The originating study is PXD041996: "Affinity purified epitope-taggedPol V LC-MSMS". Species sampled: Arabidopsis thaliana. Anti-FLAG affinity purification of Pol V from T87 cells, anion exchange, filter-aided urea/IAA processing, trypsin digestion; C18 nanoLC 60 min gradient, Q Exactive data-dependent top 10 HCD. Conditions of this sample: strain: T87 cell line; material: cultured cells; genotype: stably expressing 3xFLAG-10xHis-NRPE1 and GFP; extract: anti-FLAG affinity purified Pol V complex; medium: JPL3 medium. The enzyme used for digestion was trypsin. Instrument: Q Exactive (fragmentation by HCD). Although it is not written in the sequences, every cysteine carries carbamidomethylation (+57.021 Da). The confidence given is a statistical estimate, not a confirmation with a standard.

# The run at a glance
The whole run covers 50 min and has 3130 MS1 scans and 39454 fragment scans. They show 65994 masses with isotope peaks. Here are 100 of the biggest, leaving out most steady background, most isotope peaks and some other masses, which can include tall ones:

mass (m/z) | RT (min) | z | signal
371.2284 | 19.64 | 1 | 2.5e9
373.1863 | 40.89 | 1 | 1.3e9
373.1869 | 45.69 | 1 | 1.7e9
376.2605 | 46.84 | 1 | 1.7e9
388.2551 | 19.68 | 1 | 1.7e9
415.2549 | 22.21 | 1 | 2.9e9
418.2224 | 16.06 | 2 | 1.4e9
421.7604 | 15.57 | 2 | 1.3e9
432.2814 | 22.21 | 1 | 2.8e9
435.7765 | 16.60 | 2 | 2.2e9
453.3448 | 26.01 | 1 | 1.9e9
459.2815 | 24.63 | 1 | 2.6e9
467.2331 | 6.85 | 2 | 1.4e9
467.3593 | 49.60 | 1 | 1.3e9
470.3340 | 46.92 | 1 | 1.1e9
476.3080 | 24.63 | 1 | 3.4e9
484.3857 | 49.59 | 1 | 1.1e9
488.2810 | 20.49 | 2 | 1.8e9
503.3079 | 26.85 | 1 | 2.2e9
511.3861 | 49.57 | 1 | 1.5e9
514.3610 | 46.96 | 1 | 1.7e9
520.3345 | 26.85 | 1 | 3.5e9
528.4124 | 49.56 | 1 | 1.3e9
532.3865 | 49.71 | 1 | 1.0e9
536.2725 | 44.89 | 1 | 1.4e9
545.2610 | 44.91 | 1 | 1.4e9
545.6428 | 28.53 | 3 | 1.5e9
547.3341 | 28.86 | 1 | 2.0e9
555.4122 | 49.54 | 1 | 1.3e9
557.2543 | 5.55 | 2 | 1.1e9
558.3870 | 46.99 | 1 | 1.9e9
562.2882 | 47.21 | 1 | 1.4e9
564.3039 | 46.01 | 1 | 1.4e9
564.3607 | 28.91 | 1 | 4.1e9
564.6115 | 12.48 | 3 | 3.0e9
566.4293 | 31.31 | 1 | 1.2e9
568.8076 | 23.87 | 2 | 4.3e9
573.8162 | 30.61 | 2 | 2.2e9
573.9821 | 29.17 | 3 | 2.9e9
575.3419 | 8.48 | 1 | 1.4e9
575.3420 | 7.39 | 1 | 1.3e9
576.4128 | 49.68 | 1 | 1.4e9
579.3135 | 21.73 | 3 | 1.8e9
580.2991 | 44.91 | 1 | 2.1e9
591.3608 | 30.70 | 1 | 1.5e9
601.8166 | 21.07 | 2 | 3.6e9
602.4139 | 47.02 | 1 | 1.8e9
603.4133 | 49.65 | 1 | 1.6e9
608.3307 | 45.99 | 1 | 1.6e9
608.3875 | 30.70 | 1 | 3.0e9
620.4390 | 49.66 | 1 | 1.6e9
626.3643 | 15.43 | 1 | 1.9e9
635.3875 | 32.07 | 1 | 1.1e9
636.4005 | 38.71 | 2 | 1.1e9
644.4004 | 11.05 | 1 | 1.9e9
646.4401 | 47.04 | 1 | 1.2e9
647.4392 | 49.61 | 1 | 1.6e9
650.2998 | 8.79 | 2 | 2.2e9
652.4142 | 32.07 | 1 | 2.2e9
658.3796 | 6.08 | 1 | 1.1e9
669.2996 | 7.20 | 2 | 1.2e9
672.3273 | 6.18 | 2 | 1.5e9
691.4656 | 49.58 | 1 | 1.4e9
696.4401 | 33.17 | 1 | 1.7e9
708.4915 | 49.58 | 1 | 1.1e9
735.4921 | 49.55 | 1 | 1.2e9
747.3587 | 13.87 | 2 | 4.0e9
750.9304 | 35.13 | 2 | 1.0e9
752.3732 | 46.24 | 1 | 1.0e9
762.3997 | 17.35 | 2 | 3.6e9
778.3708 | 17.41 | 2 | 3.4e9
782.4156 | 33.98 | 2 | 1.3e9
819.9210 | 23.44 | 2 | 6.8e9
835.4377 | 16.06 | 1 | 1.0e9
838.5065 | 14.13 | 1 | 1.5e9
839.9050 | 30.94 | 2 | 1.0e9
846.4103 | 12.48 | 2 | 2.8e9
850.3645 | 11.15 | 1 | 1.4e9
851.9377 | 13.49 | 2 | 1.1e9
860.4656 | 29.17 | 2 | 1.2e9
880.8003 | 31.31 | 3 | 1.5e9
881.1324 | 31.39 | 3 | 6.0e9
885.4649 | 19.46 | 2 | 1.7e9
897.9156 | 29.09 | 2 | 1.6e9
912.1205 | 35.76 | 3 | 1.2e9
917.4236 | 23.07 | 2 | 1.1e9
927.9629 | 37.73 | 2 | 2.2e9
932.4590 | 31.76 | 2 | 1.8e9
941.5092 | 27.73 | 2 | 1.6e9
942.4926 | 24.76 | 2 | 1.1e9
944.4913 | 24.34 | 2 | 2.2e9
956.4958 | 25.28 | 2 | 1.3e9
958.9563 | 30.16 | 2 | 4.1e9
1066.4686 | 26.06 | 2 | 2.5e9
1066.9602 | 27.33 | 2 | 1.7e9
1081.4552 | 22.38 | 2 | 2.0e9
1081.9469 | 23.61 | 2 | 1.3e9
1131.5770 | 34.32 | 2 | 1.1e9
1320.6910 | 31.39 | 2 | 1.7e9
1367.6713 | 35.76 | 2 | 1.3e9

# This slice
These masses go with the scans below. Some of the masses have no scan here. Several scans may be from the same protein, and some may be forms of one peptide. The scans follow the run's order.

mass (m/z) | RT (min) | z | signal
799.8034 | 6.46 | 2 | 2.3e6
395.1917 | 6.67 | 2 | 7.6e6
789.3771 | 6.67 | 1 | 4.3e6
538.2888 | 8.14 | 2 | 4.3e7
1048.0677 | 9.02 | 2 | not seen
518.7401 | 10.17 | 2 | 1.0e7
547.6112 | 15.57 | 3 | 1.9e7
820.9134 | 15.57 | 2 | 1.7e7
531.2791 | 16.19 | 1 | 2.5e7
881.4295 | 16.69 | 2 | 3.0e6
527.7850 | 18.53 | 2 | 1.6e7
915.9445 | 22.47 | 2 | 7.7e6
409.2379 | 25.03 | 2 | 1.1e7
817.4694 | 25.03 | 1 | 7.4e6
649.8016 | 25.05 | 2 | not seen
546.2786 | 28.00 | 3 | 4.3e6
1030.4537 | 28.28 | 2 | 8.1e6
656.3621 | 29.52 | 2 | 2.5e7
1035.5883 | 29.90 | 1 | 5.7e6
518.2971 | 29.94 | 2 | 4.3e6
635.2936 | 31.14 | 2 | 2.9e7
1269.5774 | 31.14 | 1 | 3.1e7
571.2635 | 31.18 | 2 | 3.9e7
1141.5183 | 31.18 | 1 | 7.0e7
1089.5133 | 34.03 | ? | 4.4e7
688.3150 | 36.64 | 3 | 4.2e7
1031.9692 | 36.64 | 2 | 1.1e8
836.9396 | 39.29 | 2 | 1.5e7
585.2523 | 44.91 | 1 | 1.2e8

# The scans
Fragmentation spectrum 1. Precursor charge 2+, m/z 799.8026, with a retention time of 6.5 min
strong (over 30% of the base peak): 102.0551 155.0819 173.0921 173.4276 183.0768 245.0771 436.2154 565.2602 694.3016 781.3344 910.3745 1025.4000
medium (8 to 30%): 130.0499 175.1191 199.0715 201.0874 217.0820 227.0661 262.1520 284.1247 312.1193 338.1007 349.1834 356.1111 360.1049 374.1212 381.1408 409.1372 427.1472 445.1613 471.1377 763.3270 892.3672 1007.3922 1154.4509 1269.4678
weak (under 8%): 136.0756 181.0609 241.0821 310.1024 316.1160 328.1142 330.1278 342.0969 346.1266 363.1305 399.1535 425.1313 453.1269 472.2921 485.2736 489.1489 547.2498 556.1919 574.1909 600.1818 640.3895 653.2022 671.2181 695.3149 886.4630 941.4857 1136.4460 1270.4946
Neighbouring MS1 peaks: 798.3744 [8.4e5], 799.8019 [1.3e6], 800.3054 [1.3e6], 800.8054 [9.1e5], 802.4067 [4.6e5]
Best hit: EAEDEDESEESSSR (prob. 0.99)
Protein: Metacaspase-4 (AMC4, O64517)
Explained peaks:
- 175.1191: y1
- 262.1520: y2
- 349.1834: y3
- 436.2154: y4
- 565.2602: y5
- 694.3016: y6
- 781.3344: y7
- 910.3745: y8
- 1025.4000: y9
- 1154.4509: y10
- 1269.4678: y11
- 201.0874: b2
- 330.1278: b3
- 445.1613: b4
- 574.1909: b5
- 547.2498: y5-H2O
- 763.3270: y7-H2O
- 892.3672: y8-H2O
- 1007.3922: y9-H2O
- 1136.4460: y10-H2O
- 183.0768: b2-H2O
- 312.1193: b3-H2O
- 427.1472: b4-H2O
- 556.1919: b5-H2O
- 671.2181: b6-H2O
- 102.0551: a1
- 173.0921: a2
- 199.0715: int. ES-H2O
- 217.0820: int. ES
- 227.0661: int. ED-H2O
- 245.0771: int. ED
- 316.1160: int. AED
- 328.1142: int. ESE-H2O
- 346.1266: int. ESE
- 356.1111: int. EDE-H2O
- 360.1049: int. DED
- 374.1212: int. EDE
- 489.1489: int. EDED

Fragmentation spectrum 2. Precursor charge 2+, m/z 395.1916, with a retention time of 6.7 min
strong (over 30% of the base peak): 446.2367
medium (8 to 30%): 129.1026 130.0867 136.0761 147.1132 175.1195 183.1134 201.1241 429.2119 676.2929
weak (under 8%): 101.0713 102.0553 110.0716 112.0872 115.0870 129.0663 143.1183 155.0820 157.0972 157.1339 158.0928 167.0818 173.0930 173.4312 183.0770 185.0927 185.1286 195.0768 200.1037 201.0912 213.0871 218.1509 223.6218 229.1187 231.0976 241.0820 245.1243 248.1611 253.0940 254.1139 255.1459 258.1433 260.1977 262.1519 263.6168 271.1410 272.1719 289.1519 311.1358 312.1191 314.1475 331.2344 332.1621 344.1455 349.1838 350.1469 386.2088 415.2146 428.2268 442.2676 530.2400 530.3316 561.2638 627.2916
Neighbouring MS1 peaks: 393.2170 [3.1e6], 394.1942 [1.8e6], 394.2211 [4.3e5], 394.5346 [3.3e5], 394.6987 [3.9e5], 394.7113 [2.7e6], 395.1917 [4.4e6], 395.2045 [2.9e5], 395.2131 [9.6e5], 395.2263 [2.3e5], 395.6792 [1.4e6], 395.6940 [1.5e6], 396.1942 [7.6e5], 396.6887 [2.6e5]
Best hit: LDDPSSR (prob. 0.99)
Protein: Embryo-specific protein ATS3A (ATS3A, Q681K2)
Explained peaks:
- 175.1195: y1
- 262.1519: y2
- 349.1838: y3
- 446.2367: y4
- 223.6218: y4^2
- 561.2638: y5
- 676.2929: y6
- 229.1187: b2
- 344.1455: b3
- 158.0928: y1-NH3
- 245.1243: y2-NH3
- 428.2268: y4-H2O
- 429.2119: y4-NH3
- 201.1241: a2
- 157.0972: int. PS-CO
- 167.0818: int. PS-H2O
- 185.0927: int. PS
- 213.0871: int. DP
- 112.0872: R-NH3 immonium

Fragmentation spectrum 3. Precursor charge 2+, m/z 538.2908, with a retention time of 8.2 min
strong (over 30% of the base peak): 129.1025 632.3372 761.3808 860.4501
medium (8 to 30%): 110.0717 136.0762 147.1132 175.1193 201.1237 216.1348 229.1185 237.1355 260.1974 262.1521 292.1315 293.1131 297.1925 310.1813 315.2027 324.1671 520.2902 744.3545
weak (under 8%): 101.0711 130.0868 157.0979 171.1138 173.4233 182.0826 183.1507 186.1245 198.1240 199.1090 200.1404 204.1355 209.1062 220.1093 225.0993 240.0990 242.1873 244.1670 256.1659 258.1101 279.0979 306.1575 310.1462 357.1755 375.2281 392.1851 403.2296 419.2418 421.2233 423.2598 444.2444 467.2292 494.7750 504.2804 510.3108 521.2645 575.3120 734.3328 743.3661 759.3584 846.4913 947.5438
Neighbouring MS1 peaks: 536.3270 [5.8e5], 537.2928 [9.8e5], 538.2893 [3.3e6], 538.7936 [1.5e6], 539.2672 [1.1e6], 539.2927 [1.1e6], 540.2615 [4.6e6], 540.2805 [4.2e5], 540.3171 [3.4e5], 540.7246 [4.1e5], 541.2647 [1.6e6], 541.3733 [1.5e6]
Best hit: SKVEGAIESR (prob. 0.99)
Protein: Metacaspase-4 (AMC4, O64517)
Explained peaks:
- 175.1193: y1
- 262.1521: y2
- 504.2804: y4
- 575.3120: y5
- 632.3372: y6
- 761.3808: y7
- 860.4501: y8
- 494.7750: y9^2
- 216.1348: b2
- 315.2027: b3
- 444.2444: b4
- 743.3661: y7-H2O
- 744.3545: y7-NH3
- 198.1240: b2-H2O
- 199.1090: b2-NH3
- 297.1925: b3-H2O
- 240.0990: int. EGA-H2O
- 258.1101: int. EGA
- 357.1755: int. VEGA

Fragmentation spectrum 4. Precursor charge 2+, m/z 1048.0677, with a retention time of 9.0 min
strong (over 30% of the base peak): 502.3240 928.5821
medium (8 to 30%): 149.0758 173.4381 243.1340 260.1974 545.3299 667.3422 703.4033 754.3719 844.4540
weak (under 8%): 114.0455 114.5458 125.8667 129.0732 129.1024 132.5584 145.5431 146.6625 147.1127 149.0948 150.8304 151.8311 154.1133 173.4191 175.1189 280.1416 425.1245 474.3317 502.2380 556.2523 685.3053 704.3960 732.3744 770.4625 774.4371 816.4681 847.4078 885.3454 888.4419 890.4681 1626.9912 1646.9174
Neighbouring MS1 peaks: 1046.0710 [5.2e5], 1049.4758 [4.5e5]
Best hit: unknown

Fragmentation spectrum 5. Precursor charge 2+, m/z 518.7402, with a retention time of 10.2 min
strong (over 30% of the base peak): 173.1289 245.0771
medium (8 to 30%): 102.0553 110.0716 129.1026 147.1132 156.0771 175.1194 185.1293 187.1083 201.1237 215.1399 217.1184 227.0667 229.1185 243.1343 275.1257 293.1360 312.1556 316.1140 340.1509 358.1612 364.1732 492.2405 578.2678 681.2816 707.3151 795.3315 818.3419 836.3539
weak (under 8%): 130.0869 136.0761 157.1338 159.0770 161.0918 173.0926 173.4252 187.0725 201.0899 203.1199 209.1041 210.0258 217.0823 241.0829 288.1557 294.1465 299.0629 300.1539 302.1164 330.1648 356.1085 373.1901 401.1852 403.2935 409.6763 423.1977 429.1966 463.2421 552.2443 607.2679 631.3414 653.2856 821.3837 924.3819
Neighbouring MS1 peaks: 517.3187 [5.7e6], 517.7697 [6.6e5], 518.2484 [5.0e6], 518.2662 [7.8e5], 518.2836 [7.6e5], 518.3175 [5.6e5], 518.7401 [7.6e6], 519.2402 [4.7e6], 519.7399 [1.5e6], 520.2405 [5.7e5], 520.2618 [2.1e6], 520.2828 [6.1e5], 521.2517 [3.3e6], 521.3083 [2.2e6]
Best hit: SLEEDVAHH (prob. 0.99)
Protein: Annexin D1 (ANN1, Q9SYT0)
Explained peaks:
- 156.0771: y1
- 293.1360: y2
- 364.1732: y3
- 463.2421: y4
- 578.2678: y5
- 707.3151: y6
- 836.3539: y7
- 201.1237: b2
- 330.1648: b3
- 275.1257: y2-H2O
- 818.3419: y7-H2O
- 409.6763: y7-H2O^2
- 312.1556: b3-H2O
- 173.1289: a2
- 423.1977: int. DVAH
- 102.0553: E immonium
- 110.0716: H immonium

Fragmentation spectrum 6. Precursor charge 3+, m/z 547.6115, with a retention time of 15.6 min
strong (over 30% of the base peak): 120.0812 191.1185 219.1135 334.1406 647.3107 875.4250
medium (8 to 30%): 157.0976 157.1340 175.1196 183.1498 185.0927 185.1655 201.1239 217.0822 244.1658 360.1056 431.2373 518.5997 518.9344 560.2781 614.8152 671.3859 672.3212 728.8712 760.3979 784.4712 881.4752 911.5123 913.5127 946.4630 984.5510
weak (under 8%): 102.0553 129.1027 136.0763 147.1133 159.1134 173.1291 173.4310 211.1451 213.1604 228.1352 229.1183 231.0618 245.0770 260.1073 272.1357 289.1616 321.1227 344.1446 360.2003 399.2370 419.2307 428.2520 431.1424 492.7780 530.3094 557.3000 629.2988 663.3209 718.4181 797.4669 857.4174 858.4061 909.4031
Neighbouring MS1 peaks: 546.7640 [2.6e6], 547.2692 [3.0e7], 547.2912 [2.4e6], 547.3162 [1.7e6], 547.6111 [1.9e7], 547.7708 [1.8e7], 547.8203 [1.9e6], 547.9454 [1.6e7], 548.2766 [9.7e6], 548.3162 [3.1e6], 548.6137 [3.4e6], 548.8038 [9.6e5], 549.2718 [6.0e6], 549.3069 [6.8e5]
Best hit: SPIDDEAELSRPSPK (prob. 0.99)
Protein: Serine/arginine-rich splicing factor RS2Z32 (RS2Z32, Q9FYB7)
Explained peaks:
- 147.1133: y1
- 244.1658: y2
- 428.2520: y4
- 671.3859: y6
- 784.4712: y7
- 913.5127: y8
- 984.5510: y9
- 492.7780: y9^2
- 557.3000: y10^2
- 614.8152: y11^2
- 672.3212: y12^2
- 728.8712: y13^2
- 518.5997: y14^3
- 185.0927: b2
- 129.1027: y1-H2O
- 663.3209: y12-H2O^2
- 157.0976: a2
- 344.1446: int. IDD
- 360.1056: int. DDE
- 431.1424: int. DDEA
- 102.0553: E immonium
- 518.9344: y14^3 13C

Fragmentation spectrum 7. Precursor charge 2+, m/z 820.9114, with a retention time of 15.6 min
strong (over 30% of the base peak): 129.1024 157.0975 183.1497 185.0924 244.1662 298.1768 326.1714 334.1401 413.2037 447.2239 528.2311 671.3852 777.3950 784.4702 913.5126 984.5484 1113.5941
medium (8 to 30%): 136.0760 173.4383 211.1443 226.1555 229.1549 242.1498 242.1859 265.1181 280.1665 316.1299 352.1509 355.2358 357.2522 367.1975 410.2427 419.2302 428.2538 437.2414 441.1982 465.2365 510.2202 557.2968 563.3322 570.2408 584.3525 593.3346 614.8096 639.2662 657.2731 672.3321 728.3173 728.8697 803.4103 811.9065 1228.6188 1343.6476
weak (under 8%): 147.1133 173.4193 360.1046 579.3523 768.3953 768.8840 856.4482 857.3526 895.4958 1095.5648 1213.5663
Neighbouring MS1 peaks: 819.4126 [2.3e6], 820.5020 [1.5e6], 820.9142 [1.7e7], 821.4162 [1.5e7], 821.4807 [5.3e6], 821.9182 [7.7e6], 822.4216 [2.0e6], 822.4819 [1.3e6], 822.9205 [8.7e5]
The same neutral mass as scan 6, in a different charge state and at about the same time. The peaks in common include that scan's y6, y7, y8, y9, y10^2, y11^2, y12^2 and y13^2.
Best hit: SPIDDEAELSRPSPK (prob. 0.99)
Protein: Serine/arginine-rich splicing factor RS2Z32 (RS2Z32, Q9FYB7)
Explained peaks:
- 147.1133: y1
- 244.1662: y2
- 428.2538: y4
- 584.3525: y5
- 671.3852: y6
- 784.4702: y7
- 913.5126: y8
- 984.5484: y9
- 1113.5941: y10
- 557.2968: y10^2
- 1228.6188: y11
- 614.8096: y11^2
- 1343.6476: y12
- 672.3321: y12^2
- 728.8697: y13^2
- 777.3950: y14^2
- 185.0924: b2
- 298.1768: b3
- 413.2037: b4
- 528.2311: b5
- 657.2731: b6
- 728.3173: b7
- 857.3526: b8
- 1213.5663: b11
- 129.1024: y1-H2O
- 226.1555: y2-H2O
- 410.2427: y4-H2O
- 895.4958: y8-H2O
- 768.3953: y14-H2O^2
- 768.8840: y14-NH3^2
- 280.1665: b3-H2O
- 510.2202: b5-H2O
- 639.2662: b6-H2O
- 157.0975: a2
- 811.9065: p-H2O^2
- 183.1497: int. PI-CO
- 211.1443: int. PI
- 326.1714: int. PID
- 360.1046: int. DDE
- 441.1982: int. PIDD
- 570.2408: int. PIDDE

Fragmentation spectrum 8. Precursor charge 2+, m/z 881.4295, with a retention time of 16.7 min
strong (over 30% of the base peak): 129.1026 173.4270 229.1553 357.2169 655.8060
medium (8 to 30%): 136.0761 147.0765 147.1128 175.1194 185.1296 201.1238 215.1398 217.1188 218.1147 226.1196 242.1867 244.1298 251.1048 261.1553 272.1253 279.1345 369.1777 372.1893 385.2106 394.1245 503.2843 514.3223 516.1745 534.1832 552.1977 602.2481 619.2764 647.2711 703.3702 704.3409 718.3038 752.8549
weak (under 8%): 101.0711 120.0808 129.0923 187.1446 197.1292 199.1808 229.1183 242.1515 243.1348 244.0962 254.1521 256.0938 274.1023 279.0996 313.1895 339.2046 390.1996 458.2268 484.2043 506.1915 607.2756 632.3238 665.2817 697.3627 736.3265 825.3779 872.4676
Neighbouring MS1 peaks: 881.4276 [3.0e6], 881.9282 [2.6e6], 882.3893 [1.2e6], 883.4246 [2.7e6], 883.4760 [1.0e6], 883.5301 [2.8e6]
Best hit: LKDLSEDEEAEIENK (prob. 0.95)
Protein: M phase phosphoprotein 10 (MPP10, Q9FJY5)
Explained peaks:
- 147.1128: y1
- 261.1553: y2
- 390.1996: y3
- 503.2843: y4
- 632.3238: y5
- 703.3702: y6
- 242.1867: b2
- 357.2169: b3
- 129.1026: y1-H2O
- 244.1298: y2-NH3
- 372.1893: y3-H2O
- 339.2046: b3-H2O

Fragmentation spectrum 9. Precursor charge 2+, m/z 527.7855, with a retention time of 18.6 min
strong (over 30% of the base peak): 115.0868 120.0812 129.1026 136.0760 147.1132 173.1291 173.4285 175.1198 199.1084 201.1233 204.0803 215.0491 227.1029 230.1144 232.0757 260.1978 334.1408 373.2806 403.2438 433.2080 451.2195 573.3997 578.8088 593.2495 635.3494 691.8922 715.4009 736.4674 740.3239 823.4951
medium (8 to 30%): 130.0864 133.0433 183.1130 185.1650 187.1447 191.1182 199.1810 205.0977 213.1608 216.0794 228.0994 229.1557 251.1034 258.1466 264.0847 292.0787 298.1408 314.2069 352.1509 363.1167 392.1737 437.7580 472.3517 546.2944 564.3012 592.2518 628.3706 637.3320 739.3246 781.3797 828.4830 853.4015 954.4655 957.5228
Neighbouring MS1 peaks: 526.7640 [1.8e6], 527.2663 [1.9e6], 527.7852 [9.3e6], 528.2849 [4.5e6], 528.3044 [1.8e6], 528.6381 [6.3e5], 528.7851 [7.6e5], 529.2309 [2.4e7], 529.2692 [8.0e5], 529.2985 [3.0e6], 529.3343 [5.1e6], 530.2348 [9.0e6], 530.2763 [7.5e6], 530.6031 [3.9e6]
Best hit: ACSYTVIIK (prob. 0.99)
Protein: Embryo-specific protein ATS3A (ATS3A, Q681K2)
Explained peaks:
- 147.1132: y1
- 260.1978: y2
- 373.2806: y3
- 472.3517: y4
- 573.3997: y5
- 736.4674: y6
- 823.4951: y7
- 232.0757: b2
- 129.1026: y1-H2O
- 130.0864: y1-NH3
- 403.2438: y7-H2O^2
- 204.0803: a2
- 314.2069: int. TVI
- 334.1408: int. SYT-H2O
- 352.1509: int. SYT
- 451.2195: int. SYTV
- 133.0433: C(cam) immonium
- 136.0760: Y immonium

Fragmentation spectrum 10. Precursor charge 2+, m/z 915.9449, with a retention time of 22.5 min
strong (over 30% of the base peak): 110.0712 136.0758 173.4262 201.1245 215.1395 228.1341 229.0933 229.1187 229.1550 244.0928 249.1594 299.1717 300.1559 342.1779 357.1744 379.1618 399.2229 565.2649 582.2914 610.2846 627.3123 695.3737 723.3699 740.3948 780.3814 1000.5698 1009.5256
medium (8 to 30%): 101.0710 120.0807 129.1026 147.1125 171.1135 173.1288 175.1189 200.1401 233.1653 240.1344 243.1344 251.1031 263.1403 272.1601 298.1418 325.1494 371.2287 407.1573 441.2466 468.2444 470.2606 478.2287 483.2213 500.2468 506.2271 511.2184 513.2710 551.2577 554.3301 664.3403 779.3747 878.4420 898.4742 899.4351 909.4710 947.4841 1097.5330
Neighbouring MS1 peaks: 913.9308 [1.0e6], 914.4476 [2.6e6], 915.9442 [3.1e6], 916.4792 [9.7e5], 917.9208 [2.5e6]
Best hit: GADYVVESTGVFTDKDK (prob. 0.65)
Protein: Glyceraldehyde-3-phosphate dehydrogenase GAPC1, cytosolic (GAPC1, P25858), if the peptide is right
Explained peaks:
- 147.1125: y1
- 909.4710: y8
- 1097.5330: y10
- 244.0928: b3
- 407.1573: b4
- 506.2271: b5
- 129.1026: y1-H2O
- 878.4420: y16-H2O^2
- 101.0710: a2
- 379.1618: a4
- 478.2287: a5
- 120.0807: F immonium
- 136.0758: Y immonium

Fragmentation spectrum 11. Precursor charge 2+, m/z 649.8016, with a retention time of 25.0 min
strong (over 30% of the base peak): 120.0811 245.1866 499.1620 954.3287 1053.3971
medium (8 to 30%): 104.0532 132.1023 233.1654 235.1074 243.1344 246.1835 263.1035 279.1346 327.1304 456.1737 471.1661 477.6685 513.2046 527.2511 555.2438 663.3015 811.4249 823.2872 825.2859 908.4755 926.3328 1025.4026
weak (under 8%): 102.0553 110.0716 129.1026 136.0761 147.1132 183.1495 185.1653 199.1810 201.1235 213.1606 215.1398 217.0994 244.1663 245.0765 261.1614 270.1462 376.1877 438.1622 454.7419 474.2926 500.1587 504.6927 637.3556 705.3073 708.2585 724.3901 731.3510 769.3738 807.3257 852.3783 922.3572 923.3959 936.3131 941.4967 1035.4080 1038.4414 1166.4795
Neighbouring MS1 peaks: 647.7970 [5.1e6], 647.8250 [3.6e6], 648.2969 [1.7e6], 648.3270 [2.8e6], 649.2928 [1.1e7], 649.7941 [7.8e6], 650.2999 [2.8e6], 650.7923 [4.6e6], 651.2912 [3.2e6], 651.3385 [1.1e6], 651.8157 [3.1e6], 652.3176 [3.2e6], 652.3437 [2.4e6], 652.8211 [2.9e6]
Best hit: LFDAFGDDSSPK (prob. 0.80)
Protein: Metacaspase-4 (AMC4, O64517), if the peptide is right
Explained peaks:
- 147.1132: y1
- 244.1663: y2
- 705.3073: y7
- 852.3783: y8
- 1038.4414: y10
- 261.1614: b2
- 376.1877: b3
- 129.1026: y1-H2O
- 233.1654: a2
- 120.0811: F immonium

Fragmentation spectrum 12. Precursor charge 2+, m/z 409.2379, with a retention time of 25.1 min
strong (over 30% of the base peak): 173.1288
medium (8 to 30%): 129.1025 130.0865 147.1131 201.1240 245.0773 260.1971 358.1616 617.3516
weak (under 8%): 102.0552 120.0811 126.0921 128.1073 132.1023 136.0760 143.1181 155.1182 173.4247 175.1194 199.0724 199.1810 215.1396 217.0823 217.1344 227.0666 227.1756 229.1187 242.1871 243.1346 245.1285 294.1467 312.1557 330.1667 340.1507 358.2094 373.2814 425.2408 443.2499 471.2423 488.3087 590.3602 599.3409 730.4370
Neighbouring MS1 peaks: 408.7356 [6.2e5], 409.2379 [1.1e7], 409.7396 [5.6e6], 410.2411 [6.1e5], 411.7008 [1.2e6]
Best hit: SLEDLIK (prob. 0.99)
Protein: M phase phosphoprotein 10 (MPP10, Q9FJY5) (or a close relative)
Explained peaks:
- 147.1131: y1
- 260.1971: y2
- 373.2814: y3
- 488.3087: y4
- 617.3516: y5
- 730.4370: y6
- 201.1240: b2
- 330.1667: b3
- 129.1025: y1-H2O
- 130.0865: y1-NH3
- 242.1871: y2-H2O
- 599.3409: y5-H2O
- 312.1557: b3-H2O
- 173.1288: a2
- 199.1810: int. LI-CO
- 215.1396: int. LE-CO
- 217.0823: int. ED-CO
- 227.0666: int. ED-H2O
- 227.1756: int. LI
- 229.1187: int. DL
- 243.1346: int. LE
- 245.0773: int. ED
- 340.1507: int. LED-H2O
- 358.1616: int. LED
- 471.2423: int. LEDL
- 102.0552: E immonium

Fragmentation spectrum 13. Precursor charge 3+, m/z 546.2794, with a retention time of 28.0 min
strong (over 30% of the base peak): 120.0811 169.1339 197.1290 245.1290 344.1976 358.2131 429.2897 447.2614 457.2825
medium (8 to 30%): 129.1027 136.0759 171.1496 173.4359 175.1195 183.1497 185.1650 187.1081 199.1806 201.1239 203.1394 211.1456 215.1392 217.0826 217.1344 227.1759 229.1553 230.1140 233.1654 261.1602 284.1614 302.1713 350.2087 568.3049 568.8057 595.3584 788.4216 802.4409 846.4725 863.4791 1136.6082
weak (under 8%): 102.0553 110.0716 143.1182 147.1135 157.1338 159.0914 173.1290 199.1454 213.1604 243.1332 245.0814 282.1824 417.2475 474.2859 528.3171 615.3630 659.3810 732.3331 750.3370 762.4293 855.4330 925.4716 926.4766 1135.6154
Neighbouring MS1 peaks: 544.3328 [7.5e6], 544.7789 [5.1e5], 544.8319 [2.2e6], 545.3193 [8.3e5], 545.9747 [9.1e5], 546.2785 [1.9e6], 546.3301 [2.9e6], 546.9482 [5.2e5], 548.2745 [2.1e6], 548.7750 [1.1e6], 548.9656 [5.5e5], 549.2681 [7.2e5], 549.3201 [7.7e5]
Best hit: LHEGPDTVEELLER (prob. 0.70)
Protein: T4O12.26 (Q9LQR3), if the peptide is right
Explained peaks:
- 175.1195: y1
- 417.2475: y3
- 659.3810: y5
- 788.4216: y6
- 750.3370: b7
- 732.3331: b7-H2O
- 102.0553: E immonium
- 110.0716: H immonium

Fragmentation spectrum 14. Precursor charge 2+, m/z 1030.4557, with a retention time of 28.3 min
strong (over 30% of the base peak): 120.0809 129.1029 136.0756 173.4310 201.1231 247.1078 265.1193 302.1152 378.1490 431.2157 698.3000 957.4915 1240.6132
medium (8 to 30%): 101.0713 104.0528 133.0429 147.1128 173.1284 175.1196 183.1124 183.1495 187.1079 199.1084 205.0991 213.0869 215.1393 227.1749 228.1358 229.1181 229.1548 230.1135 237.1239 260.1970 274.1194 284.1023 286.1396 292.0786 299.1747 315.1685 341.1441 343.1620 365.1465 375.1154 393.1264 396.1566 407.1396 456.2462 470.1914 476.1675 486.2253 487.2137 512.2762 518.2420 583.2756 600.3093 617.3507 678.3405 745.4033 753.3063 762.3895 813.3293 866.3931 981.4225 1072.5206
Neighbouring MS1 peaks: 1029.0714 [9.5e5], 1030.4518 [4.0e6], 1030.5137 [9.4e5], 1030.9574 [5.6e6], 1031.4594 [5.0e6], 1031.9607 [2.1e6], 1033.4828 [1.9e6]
Best hit: YTMCTYPADPDQEIDLK (prob. 0.99)
Protein: Galactokinase (GAL1, Q9SEE5)
Explained peaks:
- 147.1128: y1
- 260.1970: y2
- 617.3507: y5
- 745.4033: y6
- 957.4915: y8
- 1072.5206: y9
- 1240.6132: y11
- 265.1193: b2
- 396.1566: b3
- 129.1029: y1-H2O
- 247.1078: b2-H2O
- 378.1490: b3-H2O
- 237.1239: a2
- 341.1441: int. PDQ
- 375.1154: int. TMC-H2O
- 393.1264: int. TMC
- 470.1914: int. PDQE
- 583.2756: int. PDQEI
- 698.3000: int. PDQEID
- 101.0713: Q immonium
- 104.0528: M immonium
- 133.0429: C(cam) immonium
- 136.0756: Y immonium

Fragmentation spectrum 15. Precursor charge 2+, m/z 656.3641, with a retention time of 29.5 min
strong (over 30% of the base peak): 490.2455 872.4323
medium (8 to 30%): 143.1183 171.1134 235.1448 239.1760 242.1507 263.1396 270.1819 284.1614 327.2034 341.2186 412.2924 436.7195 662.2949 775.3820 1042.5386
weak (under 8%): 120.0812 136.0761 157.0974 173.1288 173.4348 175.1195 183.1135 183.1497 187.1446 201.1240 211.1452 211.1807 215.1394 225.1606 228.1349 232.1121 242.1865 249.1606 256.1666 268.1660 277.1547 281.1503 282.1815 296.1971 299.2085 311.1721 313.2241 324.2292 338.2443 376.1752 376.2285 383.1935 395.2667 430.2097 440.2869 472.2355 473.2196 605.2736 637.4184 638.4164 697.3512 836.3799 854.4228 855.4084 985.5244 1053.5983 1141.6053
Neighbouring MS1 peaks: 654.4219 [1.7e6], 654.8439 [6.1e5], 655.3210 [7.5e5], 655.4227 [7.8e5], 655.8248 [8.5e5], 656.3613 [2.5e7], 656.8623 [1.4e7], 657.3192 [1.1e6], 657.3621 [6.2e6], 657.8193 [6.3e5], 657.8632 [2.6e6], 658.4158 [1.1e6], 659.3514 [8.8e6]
Best hit: AVVGLPLGDPSMR (prob. 0.90)
Protein: phosphoribosylaminoimidazole carboxylase (At2g37690, O80937)
Explained peaks:
- 175.1195: y1
- 490.2455: y4
- 605.2736: y5
- 662.2949: y6
- 775.3820: y7
- 872.4323: y8
- 436.7195: y8^2
- 985.5244: y9
- 1042.5386: y10
- 1141.6053: y11
- 171.1134: b2
- 270.1819: b3
- 327.2034: b4
- 440.2869: b5
- 472.2355: y4-H2O
- 473.2196: y4-NH3
- 854.4228: y8-H2O
- 855.4084: y8-NH3
- 143.1183: a2
- 242.1865: a3
- 299.2085: a4
- 412.2924: a5
- 157.0974: int. VG
- 183.1497: int. LP-CO
- 211.1452: int. LP
- 256.1666: int. VVG
- 268.1660: int. GLP
- 324.2292: int. LPL
- 383.1935: int. PLGD

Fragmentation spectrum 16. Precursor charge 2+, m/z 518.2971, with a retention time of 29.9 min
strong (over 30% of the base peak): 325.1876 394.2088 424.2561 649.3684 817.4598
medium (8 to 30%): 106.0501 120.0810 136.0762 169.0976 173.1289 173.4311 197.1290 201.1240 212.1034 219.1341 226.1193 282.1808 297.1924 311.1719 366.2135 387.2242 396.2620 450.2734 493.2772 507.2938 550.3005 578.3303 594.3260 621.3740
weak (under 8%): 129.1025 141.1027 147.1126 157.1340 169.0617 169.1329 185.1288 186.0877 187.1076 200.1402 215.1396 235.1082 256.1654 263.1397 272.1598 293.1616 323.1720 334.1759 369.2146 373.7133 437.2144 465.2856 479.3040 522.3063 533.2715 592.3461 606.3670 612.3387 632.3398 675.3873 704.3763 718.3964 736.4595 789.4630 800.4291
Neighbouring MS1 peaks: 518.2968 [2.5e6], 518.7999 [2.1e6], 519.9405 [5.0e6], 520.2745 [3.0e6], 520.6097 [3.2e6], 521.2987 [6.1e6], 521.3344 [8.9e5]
Best hit: VPNIPGAPALS (prob. 0.99)
Protein: Prohibitin-2, mitochondrial (PHB2, Q9ZNT7)
Explained peaks:
- 106.0501: y1
- 219.1341: y2
- 387.2242: y4
- 612.3387: y7
- 197.1290: b2
- 311.1719: b3
- 424.2561: b4
- 578.3303: b6
- 649.3684: b7
- 817.4598: b9
- 201.1240: y2-H2O
- 272.1598: y3-H2O
- 369.2146: y4-H2O
- 594.3260: y7-H2O
- 293.1616: b3-H2O
- 632.3398: b7-NH3
- 800.4291: b9-NH3
- 169.1329: a2
- 396.2620: a4
- 621.3740: a7
- 789.4630: a9
- 141.1027: int. AP-CO
- 157.1340: int. AL-CO
- 169.0976: int. AP
- 185.1288: int. AL
- 212.1034: int. PN
- 226.1193: int. PGA
- 282.1808: int. PAL
- 323.1720: int. PGAP
- 325.1876: int. PNI
- 394.2088: int. PGAPA
- 507.2938: int. PGAPAL
- 550.3005: int. PNIPGA

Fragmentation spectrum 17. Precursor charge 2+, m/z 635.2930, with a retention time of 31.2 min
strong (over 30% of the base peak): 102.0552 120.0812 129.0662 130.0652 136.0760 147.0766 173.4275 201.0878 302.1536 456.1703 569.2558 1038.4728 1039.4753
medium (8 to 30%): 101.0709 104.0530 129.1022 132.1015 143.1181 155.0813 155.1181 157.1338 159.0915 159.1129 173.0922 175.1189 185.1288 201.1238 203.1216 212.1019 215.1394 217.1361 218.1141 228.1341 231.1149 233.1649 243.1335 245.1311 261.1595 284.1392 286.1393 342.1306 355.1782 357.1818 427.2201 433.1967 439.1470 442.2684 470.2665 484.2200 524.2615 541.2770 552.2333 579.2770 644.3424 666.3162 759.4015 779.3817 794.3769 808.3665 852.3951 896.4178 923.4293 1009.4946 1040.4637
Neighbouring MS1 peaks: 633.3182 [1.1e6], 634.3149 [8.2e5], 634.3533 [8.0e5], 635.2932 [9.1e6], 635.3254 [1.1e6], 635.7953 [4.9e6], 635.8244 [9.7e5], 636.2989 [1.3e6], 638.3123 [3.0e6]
Best hit: NPEDIPWAEAGA (prob. 0.99)
Protein: Glyceraldehyde-3-phosphate dehydrogenase GAPC1, cytosolic (GAPC1, P25858)
Explained peaks:
- 147.0766: y2
- 218.1141: y3
- 212.1019: b2
- 456.1703: b4
- 569.2558: b5
- 666.3162: b6
- 852.3951: b7
- 923.4293: b8
- 129.0662: y2-H2O
- 1040.4637: y10-H2O
- 439.1470: b4-NH3
- 552.2333: b5-NH3
- 342.1306: int. PED
- 355.1782: int. PWA
- 484.2200: int. PWAE
- 102.0552: E immonium
- 159.0915: W immonium

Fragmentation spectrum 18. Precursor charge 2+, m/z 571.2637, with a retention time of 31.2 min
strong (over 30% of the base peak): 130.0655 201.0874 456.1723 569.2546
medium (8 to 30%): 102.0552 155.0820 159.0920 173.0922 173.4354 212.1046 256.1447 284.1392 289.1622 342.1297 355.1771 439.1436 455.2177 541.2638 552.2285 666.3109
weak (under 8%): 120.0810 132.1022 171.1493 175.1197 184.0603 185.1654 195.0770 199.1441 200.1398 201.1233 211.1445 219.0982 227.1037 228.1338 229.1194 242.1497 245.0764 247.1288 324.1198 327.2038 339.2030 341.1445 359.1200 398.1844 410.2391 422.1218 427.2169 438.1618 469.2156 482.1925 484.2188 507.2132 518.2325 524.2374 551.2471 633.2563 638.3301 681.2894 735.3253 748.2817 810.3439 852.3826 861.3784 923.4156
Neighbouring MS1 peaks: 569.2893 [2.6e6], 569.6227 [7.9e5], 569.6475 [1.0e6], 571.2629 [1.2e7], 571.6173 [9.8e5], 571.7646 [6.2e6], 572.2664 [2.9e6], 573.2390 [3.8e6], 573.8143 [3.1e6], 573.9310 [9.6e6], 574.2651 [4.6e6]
Relative to scan 17, this peptide measures about 128.06 Da lighter. Recurring here: scan 17's b2, b4, b5, b6, b7 and b8.
Best hit: NPEDIPWAEA (prob. 0.99)
Protein: Glyceraldehyde-3-phosphate dehydrogenase GAPC1, cytosolic (GAPC1, P25858)
Explained peaks:
- 219.0982: y2
- 212.1046: b2
- 341.1445: b3
- 456.1723: b4
- 569.2546: b5
- 666.3109: b6
- 852.3826: b7
- 923.4156: b8
- 201.0874: y2-H2O
- 195.0770: b2-NH3
- 324.1198: b3-NH3
- 438.1618: b4-H2O
- 439.1436: b4-NH3
- 551.2471: b5-H2O
- 552.2285: b5-NH3
- 541.2638: a5
- 201.1233: int. DI-CO
- 211.1445: int. IP
- 227.1037: int. PE
- 229.1194: int. DI
- 245.0764: int. ED
- 256.1447: int. PW-CO
- 284.1392: int. PW
- 342.1297: int. PED
- 355.1771: int. PWA
- 484.2188: int. PWAE
- 102.0552: E immonium
- 159.0920: W immonium

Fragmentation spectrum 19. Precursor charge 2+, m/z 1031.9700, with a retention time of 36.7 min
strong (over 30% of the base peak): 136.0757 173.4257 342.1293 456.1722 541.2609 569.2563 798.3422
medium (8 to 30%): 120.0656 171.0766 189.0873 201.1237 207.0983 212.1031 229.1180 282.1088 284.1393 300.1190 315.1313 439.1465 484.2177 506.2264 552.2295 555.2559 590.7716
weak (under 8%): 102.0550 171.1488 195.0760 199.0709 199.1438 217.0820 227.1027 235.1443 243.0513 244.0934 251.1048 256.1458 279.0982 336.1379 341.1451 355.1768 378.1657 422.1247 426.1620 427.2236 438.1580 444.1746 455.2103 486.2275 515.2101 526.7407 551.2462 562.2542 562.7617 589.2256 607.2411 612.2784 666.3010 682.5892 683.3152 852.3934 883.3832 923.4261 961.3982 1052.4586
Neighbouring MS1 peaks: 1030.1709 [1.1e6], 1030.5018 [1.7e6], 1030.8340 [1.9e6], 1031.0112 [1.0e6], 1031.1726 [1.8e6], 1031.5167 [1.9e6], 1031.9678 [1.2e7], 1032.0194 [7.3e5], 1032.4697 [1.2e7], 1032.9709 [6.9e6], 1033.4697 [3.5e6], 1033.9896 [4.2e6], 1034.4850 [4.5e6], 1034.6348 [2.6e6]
Relative to scan 17, this peptide measures about 793.35 Da heavier. Shared peaks include scan 17's b2, b4, b5, b7 and b8.
Best hit: NPEDIPWAEAGADYVVEST (prob. 0.99)
Protein: Glyceraldehyde-3-phosphate dehydrogenase GAPC1, cytosolic (GAPC1, P25858)
Explained peaks:
- 120.0656: y1
- 207.0983: y2
- 336.1379: y3
- 212.1031: b2
- 341.1451: b3
- 456.1722: b4
- 569.2563: b5
- 852.3934: b7
- 923.4261: b8
- 1052.4586: b9
- 102.0550: y1-H2O
- 189.0873: y2-H2O
- 195.0760: b2-NH3
- 438.1580: b4-H2O
- 439.1465: b4-NH3
- 551.2462: b5-H2O
- 552.2295: b5-NH3
- 541.2609: a5
- 171.1488: int. VV-CO
- 199.0709: int. ES-H2O
- 199.1438: int. VV
- 201.1237: int. DI-CO
- 217.0820: int. ES
- 227.1027: int. PE
- 229.1180: int. DI
- 244.0934: int. GAD
- 251.1048: int. DY-CO
- 256.1458: int. PW-CO
- 279.0982: int. DY
- 284.1393: int. PW
- 315.1313: int. AGAD
- 342.1293: int. PED
- 355.1768: int. PWA
- 378.1657: int. DYV
- 455.2103: int. PEDI
- 484.2177: int. PWAE
- 555.2559: int. PWAEA
- 612.2784: int. PWAEAG
- 136.0757: Y immonium

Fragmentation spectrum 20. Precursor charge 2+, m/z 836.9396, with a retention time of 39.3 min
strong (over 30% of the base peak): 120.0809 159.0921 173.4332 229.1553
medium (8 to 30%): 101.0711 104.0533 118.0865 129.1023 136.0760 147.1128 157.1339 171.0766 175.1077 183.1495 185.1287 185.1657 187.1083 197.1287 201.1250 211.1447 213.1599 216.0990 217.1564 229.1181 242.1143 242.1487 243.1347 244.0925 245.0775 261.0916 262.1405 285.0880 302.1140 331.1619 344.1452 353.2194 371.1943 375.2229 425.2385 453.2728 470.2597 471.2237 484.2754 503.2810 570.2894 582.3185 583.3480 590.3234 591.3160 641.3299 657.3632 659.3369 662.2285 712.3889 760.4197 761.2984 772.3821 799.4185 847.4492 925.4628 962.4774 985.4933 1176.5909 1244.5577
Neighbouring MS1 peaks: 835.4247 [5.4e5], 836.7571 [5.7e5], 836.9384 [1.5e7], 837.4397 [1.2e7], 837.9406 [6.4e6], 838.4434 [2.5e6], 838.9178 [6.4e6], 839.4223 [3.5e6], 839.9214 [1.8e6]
Best hit: ALADLVESADSGDVLVV (prob. 0.90)
Protein: Metacaspase-4 (AMC4, O64517)
Explained peaks:
- 118.0865: y1
- 217.1564: y2
- 185.1287: b2
- 371.1943: b4
- 484.2754: b5
- 583.3480: b6
- 712.3889: b7
- 799.4185: b8
- 985.4933: b10
- 1244.5577: b13
- 157.1339: a2

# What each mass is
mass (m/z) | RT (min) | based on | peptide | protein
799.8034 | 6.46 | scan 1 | EAEDEDESEESSSR | AMC4
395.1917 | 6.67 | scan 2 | LDDPSSR | ATS3A
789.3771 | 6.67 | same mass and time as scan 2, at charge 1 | LDDPSSR | ATS3A
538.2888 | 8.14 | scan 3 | SKVEGAIESR | AMC4
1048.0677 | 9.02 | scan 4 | unassigned | -
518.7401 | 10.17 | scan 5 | SLEEDVAHH | ANN1
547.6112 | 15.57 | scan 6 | SPIDDEAELSRPSPK | RS2Z32
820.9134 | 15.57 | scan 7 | SPIDDEAELSRPSPK | RS2Z32
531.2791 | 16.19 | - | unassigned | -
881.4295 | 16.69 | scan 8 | LKDLSEDEEAEIENK | MPP10
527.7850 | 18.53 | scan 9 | ACSYTVIIK | ATS3A
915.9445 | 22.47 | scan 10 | GADYVVESTGVFTDKDK (uncertain) | GAPC1, if the peptide is right
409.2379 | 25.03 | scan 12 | SLEDLIK | MPP10 (or a close relative)
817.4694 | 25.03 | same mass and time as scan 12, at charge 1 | SLEDLIK | MPP10 (or a close relative)
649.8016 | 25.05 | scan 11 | LFDAFGDDSSPK (uncertain) | AMC4, if the peptide is right
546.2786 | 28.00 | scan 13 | LHEGPDTVEELLER (uncertain) | T4O12.26 (Q9LQR3), if the peptide is right
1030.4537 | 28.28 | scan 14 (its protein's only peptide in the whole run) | YTMCTYPADPDQEIDLK | GAL1 (rests on one peptide)
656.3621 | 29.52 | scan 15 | AVVGLPLGDPSMR | phosphoribosylaminoimidazole carboxylase (O80937)
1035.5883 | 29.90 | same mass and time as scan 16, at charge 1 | VPNIPGAPALS | PHB2
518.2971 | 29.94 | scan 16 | VPNIPGAPALS | PHB2
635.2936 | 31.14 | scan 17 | NPEDIPWAEAGA | GAPC1
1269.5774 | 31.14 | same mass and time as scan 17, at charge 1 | NPEDIPWAEAGA | GAPC1
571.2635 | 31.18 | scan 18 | NPEDIPWAEA | GAPC1
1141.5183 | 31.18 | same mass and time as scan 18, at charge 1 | NPEDIPWAEA | GAPC1
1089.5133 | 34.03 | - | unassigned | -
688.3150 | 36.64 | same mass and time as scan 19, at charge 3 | NPEDIPWAEAGADYVVEST | GAPC1
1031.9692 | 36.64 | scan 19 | NPEDIPWAEAGADYVVEST | GAPC1
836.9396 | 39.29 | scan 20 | ALADLVESADSGDVLVV | AMC4
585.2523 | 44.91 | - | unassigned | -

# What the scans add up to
- Scans 1, 3 and 20: 3 peptides of Metacaspase-4 (AMC4, O64517). These scans cover residues 65-81, 159-172 and 181-190 of its 418 residues. Scan 11 may belong here too.
- Scans 2 and 9: 2 peptides of Embryo-specific protein ATS3A (ATS3A, Q681K2). These scans cover residues 47-55 and 85-91 of its 179 residues.
- Scans 8 and 12: 2 peptides of M phase phosphoprotein 10 (MPP10, Q9FJY5). These scans cover residues 260-274 and 346-352 of its 524 residues. 1 of the peptides could also come from a close relative.
- Scans 17, 18 and 19: 3 peptides of Glyceraldehyde-3-phosphate dehydrogenase GAPC1, cytosolic (GAPC1, P25858). These scans cover residues 85-103 of its 338 residues. Scan 10 may belong here too.